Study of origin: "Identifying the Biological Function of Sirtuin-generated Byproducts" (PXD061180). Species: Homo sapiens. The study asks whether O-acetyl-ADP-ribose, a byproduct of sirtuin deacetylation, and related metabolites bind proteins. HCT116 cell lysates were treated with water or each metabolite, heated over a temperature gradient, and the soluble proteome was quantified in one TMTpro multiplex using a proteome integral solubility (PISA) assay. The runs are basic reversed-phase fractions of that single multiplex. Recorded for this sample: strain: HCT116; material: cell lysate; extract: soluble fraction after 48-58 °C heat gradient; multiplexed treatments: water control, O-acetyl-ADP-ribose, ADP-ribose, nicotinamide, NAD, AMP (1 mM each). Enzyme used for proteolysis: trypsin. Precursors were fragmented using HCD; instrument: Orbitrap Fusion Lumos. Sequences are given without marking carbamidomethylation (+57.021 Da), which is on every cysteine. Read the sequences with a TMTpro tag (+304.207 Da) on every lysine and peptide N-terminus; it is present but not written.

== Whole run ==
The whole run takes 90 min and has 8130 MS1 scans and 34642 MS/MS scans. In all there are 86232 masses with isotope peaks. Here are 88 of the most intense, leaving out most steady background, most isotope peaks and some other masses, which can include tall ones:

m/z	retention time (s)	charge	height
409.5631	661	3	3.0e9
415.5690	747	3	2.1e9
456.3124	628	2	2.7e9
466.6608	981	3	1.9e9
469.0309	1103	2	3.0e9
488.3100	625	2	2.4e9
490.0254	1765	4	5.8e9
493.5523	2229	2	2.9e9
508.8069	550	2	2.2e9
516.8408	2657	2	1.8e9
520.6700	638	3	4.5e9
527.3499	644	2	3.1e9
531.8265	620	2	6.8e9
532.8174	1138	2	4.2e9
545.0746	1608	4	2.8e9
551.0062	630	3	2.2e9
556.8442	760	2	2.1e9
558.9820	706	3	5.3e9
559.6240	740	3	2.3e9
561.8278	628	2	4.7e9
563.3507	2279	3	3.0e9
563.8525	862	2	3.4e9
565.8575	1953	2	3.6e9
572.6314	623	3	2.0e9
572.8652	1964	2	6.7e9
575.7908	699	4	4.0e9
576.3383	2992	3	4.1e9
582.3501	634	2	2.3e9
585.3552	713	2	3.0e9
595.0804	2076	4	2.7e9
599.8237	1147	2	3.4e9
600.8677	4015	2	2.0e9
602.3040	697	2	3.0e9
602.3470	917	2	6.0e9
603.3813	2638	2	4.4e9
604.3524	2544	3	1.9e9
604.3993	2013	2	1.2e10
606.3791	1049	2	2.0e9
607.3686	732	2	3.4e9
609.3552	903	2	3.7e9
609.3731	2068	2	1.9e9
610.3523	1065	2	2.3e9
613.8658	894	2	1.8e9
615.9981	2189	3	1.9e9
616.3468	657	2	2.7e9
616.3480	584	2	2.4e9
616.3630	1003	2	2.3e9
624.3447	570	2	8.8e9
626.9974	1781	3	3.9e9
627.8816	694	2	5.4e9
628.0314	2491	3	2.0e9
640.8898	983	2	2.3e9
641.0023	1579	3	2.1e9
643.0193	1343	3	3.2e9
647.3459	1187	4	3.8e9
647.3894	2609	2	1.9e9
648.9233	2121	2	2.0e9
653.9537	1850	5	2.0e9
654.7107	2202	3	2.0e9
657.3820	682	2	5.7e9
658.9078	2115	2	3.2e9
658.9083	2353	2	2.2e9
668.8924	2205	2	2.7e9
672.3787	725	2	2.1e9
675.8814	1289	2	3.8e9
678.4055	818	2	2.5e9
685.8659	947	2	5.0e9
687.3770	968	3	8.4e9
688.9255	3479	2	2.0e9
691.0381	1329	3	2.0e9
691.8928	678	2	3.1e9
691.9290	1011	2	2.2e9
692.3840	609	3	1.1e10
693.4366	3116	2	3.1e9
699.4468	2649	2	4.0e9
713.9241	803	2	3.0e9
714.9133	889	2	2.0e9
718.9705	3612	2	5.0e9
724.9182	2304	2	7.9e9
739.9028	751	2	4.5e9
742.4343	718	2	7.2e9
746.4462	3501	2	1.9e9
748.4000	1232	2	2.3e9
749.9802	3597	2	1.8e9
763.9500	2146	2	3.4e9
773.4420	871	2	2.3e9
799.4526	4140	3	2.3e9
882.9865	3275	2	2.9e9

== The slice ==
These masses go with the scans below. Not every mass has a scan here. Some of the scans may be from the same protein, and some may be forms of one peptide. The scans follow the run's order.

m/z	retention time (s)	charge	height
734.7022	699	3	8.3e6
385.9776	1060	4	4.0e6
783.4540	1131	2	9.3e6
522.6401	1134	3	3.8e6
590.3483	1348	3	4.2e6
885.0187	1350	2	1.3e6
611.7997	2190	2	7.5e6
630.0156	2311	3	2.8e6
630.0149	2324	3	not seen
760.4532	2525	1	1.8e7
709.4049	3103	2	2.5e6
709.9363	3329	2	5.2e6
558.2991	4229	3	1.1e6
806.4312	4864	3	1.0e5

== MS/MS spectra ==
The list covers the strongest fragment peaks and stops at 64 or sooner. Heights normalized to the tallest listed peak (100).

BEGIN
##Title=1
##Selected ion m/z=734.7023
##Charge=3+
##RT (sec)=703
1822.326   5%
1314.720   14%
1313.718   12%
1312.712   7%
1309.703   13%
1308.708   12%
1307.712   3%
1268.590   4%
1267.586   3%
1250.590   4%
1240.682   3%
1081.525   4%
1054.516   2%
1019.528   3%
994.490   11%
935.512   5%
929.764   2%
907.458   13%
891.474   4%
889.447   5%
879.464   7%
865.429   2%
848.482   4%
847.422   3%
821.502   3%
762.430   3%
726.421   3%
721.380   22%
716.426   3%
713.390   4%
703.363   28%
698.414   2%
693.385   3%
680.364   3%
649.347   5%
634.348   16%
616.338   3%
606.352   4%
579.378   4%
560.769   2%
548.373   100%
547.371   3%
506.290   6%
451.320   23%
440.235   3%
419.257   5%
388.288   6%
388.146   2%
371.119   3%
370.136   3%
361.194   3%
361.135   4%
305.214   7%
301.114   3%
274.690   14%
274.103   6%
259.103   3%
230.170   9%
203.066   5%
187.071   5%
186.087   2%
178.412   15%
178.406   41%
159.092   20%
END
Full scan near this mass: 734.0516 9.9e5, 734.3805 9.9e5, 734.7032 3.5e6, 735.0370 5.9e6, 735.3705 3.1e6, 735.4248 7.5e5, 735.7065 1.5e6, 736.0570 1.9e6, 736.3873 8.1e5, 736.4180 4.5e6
Fragment annotation:
immonium W	159.09
int(GQ)	186.09
int(GE)	187.07
int(SD)	203.07
int(SGE)	274.10
y2++	274.69
int(DGQ)	301.11
whole tag	305.21
int(SSGE)	361.14
int(SDGQ)	388.15
b2	419.26
y1	451.32
b3	506.29
y2	548.37
a4	606.35
b4-H2O	616.34
b4	634.35
a5	693.39
b5-H2O	703.36
y4-NH3	716.43
b5	721.38
y5	848.48
a6	879.46
b6-H2O	889.45
b6	907.46
y6	935.51
b7	994.49
b8	1081.53
b10	1267.59
b10 iso1	1268.59
Hits:
#1 GGSQSWSSGESDGQPK 99%
From: Isoform 2 of DnaJ homolog subfamily A member 4 (DNAJA4, Q8WW22-2)

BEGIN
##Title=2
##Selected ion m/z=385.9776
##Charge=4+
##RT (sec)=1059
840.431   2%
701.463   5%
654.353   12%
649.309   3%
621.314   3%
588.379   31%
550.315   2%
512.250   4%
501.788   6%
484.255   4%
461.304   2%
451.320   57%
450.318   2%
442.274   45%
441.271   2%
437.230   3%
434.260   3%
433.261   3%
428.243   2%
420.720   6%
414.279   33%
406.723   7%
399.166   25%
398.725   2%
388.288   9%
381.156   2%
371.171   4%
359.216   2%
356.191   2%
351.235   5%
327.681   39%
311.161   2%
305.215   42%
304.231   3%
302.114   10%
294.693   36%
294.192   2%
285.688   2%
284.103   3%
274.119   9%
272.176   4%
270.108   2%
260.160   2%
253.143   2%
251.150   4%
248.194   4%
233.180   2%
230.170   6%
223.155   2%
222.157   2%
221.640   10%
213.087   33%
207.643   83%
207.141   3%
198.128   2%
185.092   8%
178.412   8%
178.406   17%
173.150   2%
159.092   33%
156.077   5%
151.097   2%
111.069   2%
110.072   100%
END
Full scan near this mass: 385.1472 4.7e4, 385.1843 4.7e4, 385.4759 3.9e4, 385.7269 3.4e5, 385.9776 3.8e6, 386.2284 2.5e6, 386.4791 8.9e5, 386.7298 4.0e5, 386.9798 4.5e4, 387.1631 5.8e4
Fragment annotation:
immonium H	110.07
immonium W	159.09
int(PD-CO)	185.09
int(PD)	213.09
b1++	221.64
int(LH-CO)	223.16
int(LH)	251.15
int(DW-CO)	274.12
y2++	294.69
int(DW)	302.11
whole tag	305.22
b3++	327.68
y3++	351.24
int(PDW)	399.17
a1	414.28
b4++	420.72
int(WLH)	437.23
b1	442.27
y1	451.32
y5++	501.79
int(PDWL)	512.25
y6++	550.32
y2	588.38
int(PDWLH)	649.31
b3	654.35
y3	701.46
b4	840.43
Hits:
#1 HPDWLHK 99%
From: DNA polymerase epsilon catalytic subunit A (POLE, Q07864)

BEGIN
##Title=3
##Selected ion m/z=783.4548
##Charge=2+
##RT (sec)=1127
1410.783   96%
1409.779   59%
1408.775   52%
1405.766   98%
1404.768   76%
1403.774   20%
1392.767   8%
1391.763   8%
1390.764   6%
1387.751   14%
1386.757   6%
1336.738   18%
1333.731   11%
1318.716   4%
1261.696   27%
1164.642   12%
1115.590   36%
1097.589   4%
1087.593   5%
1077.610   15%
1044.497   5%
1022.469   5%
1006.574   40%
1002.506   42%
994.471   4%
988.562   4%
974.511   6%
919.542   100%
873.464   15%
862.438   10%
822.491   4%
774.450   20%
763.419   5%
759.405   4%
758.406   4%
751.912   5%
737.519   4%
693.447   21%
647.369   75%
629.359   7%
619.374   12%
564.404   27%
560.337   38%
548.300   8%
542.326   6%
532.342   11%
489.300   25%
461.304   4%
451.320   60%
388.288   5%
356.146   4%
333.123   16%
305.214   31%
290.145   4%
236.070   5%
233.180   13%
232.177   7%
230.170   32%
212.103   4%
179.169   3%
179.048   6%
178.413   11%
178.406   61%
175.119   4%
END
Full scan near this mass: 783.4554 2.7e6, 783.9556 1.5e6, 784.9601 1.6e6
Fragment annotation:
whole tag	305.21
int(PEE)	356.15
y1	451.32
a2	461.30
b2	489.30
a3	532.34
b3-H2O	542.33
b3	560.34
y2	564.40
a4	619.37
b4-H2O	629.36
b4	647.37
y3	693.45
prec-H2O++	774.45
y4	822.49
b6	873.46
y5	919.54
a7	974.51
y6-H2O	988.56
b7	1002.51
y6	1006.57
y7	1077.61
a8	1087.59
b8-H2O	1097.59
b8	1115.59
y8	1164.64
Hits:
#1 PSASPEEIK 99%
From: Isoform 2 of DnaJ homolog subfamily A member 4 (DNAJA4, Q8WW22-2) (or a close relative)

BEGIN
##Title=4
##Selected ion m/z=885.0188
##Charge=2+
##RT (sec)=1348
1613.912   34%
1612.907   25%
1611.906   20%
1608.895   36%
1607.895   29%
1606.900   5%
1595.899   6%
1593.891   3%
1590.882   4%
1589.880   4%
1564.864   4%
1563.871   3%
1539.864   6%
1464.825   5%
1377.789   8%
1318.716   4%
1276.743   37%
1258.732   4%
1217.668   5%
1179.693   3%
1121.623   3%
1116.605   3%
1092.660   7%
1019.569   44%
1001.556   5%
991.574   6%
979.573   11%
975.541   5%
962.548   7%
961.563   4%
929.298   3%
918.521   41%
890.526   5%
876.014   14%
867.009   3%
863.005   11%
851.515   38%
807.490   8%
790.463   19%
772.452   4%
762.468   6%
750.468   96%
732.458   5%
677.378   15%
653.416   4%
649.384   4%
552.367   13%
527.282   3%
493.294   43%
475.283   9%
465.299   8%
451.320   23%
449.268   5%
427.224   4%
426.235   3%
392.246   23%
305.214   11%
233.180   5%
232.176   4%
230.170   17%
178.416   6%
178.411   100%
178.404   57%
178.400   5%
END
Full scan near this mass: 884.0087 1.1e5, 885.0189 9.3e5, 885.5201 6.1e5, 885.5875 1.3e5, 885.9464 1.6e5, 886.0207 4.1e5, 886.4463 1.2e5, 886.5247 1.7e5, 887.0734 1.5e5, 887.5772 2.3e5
Fragment annotation:
whole tag	305.21
b1	392.25
int(PSLQ)	426.24
y1	451.32
a2	465.30
b2-H2O	475.28
b2	493.29
int(PSLQT)	527.28
y2	552.37
a4	649.38
y3	653.42
b4	677.38
y4-H2O	732.46
y4	750.47
a5	762.47
b5-H2O	772.45
b5	790.46
y5	851.52
prec-H2O++	876.01
a6	890.53
b6	918.52
y6-H2O	961.56
y6-NH3	962.55
y6	979.57
a7	991.57
b7-H2O	1001.56
b7	1019.57
y7	1092.66
y8	1179.69
b9	1217.67
y9-H2O	1258.73
y9	1276.74
b10	1318.72
y10	1377.79
Hits:
#1 STPSLQTPTTK 99%
From: Metastasis-associated protein MTA3 (MTA3, Q9BTC8)

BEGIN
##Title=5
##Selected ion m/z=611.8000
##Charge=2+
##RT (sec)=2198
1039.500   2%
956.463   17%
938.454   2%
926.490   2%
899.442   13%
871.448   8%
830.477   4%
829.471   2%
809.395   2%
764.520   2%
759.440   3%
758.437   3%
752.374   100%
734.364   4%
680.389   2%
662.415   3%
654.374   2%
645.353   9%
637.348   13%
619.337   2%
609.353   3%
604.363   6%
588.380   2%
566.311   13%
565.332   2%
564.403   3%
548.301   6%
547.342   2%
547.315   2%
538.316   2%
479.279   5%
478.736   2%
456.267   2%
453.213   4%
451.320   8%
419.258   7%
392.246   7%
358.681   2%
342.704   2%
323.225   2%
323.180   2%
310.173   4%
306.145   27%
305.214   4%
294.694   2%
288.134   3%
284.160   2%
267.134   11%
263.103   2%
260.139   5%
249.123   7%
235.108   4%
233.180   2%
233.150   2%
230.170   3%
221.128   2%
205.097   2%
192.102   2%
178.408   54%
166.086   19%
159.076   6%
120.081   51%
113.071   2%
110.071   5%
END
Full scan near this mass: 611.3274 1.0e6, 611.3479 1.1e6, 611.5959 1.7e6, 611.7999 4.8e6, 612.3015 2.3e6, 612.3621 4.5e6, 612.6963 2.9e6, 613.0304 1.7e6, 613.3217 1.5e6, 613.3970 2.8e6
Fragment annotation:
immonium F	120.08
int(SA)	159.08
y1	166.09
int(FG)	205.10
int(DF-CO)	235.11
y2-H2O	249.12
int(DF)	263.10
y2	267.13
whole tag	305.21
y3-H2O	306.15
b1	392.25
y4-H2O	453.21
b2	479.28
a3	538.32
b3-H2O	548.30
b3	566.31
a4	609.35
b4-H2O	619.34
b4	637.35
b5-H2O	734.36
b5	752.37
a6	871.45
b6	899.44
b7-H2O	938.45
b7	956.46
b8-H2O	1039.50
Hits:
#1 SSSADFGTF 99%
From: Arf-GAP domain and FG repeat-containing protein 1 (AGFG1, P52594)

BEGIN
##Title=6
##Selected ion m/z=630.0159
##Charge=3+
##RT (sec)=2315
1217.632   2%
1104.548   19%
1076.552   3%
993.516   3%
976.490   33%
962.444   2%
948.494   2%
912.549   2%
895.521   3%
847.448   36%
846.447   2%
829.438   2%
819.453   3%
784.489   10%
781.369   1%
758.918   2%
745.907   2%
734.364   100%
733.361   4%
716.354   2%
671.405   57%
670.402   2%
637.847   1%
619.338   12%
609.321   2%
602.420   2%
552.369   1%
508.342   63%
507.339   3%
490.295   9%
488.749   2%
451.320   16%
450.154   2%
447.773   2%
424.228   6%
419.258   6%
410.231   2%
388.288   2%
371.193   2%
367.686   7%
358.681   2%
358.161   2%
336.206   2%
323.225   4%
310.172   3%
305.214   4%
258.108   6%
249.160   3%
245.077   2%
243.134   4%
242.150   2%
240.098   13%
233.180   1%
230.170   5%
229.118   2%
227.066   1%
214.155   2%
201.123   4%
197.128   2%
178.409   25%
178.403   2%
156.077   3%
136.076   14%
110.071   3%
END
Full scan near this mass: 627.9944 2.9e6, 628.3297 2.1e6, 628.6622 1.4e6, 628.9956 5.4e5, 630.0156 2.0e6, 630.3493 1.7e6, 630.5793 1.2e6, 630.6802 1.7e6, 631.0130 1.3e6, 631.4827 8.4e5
Fragment annotation:
immonium Y	136.08
int(DI-CO)	201.12
int(QL-CO)	214.16
int(ED-H2O)	227.07
int(DI)	229.12
int(EQ-H2O)	240.10
int(QL)	242.15
int(IE)	243.13
int(ED)	245.08
int(EQ)	258.11
whole tag	305.21
y3++	336.21
int(EDI)	358.16
int(IEQ)	371.19
b1	419.26
y1	451.32
b2	490.30
y2	508.34
b3	619.34
y3	671.41
b4-H2O	716.35
b4	734.36
y4	784.49
a5	819.45
b5-H2O	829.44
b5	847.45
y5-NH3	895.52
y5	912.55
a6	948.49
b6	976.49
a7	1076.55
b7	1104.55
b8	1217.63
Hits:
#1 NAEDIEQLYGK 99%
From: tRNA-splicing endonuclease subunit Sen2 (TSEN2, Q8NCE0)

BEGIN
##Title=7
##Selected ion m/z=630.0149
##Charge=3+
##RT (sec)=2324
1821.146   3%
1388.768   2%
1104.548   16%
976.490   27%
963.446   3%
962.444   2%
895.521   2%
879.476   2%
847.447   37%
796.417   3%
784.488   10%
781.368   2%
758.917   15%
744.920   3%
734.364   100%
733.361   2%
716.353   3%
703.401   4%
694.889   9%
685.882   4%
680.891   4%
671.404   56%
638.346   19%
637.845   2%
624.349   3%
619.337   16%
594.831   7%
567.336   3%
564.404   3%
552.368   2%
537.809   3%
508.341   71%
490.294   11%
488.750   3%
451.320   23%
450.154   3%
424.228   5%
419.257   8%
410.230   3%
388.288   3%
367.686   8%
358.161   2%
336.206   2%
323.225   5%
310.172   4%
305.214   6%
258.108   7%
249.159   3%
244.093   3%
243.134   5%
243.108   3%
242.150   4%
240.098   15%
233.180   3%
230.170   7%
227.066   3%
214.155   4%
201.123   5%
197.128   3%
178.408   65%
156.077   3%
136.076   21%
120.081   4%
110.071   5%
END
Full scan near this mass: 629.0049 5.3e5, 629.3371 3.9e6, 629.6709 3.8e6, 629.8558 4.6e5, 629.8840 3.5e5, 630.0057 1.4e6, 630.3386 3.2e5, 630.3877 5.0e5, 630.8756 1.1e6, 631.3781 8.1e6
The same precursor as scan 6 and at about the same time. The peaks in common include that scan's b5, b6, b7, y1, y2, y3, y3++ and y4.
Fragment annotation:
immonium Y	136.08
int(QL-CO)	214.16
int(EQ-H2O)	240.10
int(QL)	242.15
int(IE)	243.13
int(EQ)	258.11
whole tag	305.21
y3++	336.21
int(EDI)	358.16
b1	419.26
y1	451.32
b2	490.29
y2	508.34
b3	619.34
y3	671.40
b4-H2O	716.35
b4	734.36
y4	784.49
b5	847.45
y5-NH3	895.52
b6	976.49
b7	1104.55
Hits:
#1 NAEDIEQLYGK 99%
From: tRNA-splicing endonuclease subunit Sen2 (TSEN2, Q8NCE0)

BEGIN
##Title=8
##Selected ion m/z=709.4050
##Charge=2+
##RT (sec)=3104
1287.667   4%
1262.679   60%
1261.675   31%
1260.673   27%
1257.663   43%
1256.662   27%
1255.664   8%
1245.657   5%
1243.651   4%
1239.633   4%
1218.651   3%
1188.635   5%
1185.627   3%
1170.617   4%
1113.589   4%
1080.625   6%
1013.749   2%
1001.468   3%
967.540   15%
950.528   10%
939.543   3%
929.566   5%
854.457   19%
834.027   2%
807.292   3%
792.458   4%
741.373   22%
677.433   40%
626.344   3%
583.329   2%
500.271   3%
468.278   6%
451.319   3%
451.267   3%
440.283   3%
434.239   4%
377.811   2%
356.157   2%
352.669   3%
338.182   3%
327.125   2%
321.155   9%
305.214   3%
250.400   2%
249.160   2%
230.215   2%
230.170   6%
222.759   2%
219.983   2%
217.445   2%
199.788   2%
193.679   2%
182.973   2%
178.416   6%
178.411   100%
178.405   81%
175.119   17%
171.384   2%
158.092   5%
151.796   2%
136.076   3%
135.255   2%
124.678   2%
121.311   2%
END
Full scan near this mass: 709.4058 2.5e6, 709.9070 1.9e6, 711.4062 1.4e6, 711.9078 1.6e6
Fragment annotation:
immonium Y	136.08
y1-NH3	158.09
y1	175.12
whole tag	305.21
y2-NH3	321.16
y2	338.18
y3-NH3	434.24
a1	440.28
y3	451.27
b1	468.28
b3	626.34
y5	677.43
b4	741.37
y6	792.46
b5	854.46
a6	939.54
y8	950.53
b6	967.54
b7	1080.63
Hits:
#1 YGTDLLLYR 99%
From: tRNA-splicing endonuclease subunit Sen2 (TSEN2, Q8NCE0)

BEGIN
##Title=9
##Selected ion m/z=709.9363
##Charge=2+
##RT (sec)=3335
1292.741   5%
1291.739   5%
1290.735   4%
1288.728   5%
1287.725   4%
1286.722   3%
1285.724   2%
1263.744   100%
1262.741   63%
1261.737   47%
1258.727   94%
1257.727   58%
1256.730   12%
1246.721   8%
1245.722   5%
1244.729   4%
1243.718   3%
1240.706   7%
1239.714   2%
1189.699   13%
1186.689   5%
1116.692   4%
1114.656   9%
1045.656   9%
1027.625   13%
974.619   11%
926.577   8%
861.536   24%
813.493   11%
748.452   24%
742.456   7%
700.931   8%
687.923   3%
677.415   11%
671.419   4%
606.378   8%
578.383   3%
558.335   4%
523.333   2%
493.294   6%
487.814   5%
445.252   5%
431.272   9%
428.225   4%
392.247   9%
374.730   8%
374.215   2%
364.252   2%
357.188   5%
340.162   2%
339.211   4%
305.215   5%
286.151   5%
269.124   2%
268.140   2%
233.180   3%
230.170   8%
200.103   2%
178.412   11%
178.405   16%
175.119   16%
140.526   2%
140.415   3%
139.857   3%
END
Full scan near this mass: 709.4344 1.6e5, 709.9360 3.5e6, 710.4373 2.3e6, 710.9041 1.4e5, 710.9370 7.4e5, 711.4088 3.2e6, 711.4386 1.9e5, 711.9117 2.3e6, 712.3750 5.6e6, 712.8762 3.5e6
Fragment annotation:
y1	175.12
y2-NH3	286.15
whole tag	305.22
y3-NH3	357.19
a1	364.25
y3	374.22
b1	392.25
y4-NH3	428.23
y4	445.25
b2	493.29
y5	558.34
a3	578.38
b3	606.38
y6	671.42
b4	677.42
prec-H2O++	700.93
y7	742.46
b5	748.45
y8	813.49
b6	861.54
y9	926.58
b7	974.62
y10	1027.63
b8	1045.66
b9	1116.69
Hits:
#1 STLAALIAAQR 99%
From: Ribonucleoprotein PTB-binding 2 (RAVER2, Q9HCJ3)

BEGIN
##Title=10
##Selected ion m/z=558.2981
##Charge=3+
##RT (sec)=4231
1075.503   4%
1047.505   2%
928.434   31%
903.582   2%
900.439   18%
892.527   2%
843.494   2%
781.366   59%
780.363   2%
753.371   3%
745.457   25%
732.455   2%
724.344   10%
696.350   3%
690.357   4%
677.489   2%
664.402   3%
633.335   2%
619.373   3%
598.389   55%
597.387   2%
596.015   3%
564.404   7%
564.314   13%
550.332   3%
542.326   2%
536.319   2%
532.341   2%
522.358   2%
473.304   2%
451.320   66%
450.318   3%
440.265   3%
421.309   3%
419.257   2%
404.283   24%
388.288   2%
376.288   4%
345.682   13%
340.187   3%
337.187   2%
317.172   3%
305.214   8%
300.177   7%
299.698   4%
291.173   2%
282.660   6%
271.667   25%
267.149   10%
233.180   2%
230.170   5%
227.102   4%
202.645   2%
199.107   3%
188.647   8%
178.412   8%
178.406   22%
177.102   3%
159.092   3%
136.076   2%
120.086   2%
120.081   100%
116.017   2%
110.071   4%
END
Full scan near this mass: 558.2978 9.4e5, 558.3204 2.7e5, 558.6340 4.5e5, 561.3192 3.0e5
Fragment annotation:
immonium F	120.08
y2++	299.70
whole tag	305.21
a1	376.29
b1	404.28
y1	451.32
a2	536.32
b2	564.31
y2	598.39
a3	696.35
b3	724.34
y3	745.46
a4	753.37
b4	781.37
y4	892.53
a5	900.44
b5	928.43
a6	1047.51
b6	1075.50
Hits:
#1 VCCGFFFK 99%
From: Calmodulin-regulated spectrin-associated protein 2 (CAMSAP2, Q08AD1)

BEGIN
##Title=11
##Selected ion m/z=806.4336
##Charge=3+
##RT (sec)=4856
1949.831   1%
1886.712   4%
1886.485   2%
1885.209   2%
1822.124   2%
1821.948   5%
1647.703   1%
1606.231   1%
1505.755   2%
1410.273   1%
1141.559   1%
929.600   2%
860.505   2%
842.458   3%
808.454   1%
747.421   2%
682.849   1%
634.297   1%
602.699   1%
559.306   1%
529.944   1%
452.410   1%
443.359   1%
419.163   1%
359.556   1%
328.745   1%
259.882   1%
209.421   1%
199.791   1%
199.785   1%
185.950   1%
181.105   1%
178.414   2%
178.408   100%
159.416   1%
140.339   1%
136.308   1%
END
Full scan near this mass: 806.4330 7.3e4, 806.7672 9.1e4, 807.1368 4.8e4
Fragment annotation: no assignments
Hits: unidentified

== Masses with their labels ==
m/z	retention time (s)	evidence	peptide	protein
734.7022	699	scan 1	GGSQSWSSGESDGQPK	DNAJA4
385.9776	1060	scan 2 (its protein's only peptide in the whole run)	HPDWLHK	POLE (rests on one peptide)
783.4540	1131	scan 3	PSASPEEIK	DNAJA4 (or a close relative)
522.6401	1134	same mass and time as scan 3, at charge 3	PSASPEEIK	DNAJA4 (or a close relative)
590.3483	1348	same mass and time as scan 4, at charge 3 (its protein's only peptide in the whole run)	STPSLQTPTTK	MTA3 (rests on one peptide)
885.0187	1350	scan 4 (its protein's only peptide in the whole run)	STPSLQTPTTK	MTA3 (rests on one peptide)
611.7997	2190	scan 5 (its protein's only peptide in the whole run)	SSSADFGTF	AGFG1 (rests on one peptide)
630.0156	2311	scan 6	NAEDIEQLYGK	TSEN2
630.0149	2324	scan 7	NAEDIEQLYGK	TSEN2
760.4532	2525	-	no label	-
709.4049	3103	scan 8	YGTDLLLYR	TSEN2
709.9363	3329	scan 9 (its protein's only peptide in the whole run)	STLAALIAAQR	RAVER2 (rests on one peptide)
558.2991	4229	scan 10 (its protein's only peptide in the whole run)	VCCGFFFK	CAMSAP2 (rests on one peptide)
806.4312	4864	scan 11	no label	-

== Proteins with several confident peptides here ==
- Scans 1 and 3: 2 peptides of Isoform 2 of DnaJ homolog subfamily A member 4 (DNAJA4, Q8WW22-2). These scans cover residues 4-19 and 44-52 of its 426 residues. 1 of the peptides could also come from a close relative.
- Scans 6, 7 and 8: 2 peptides of tRNA-splicing endonuclease subunit Sen2 (TSEN2, Q8NCE0). These scans cover residues 53-63 and 362-370 of its 465 residues.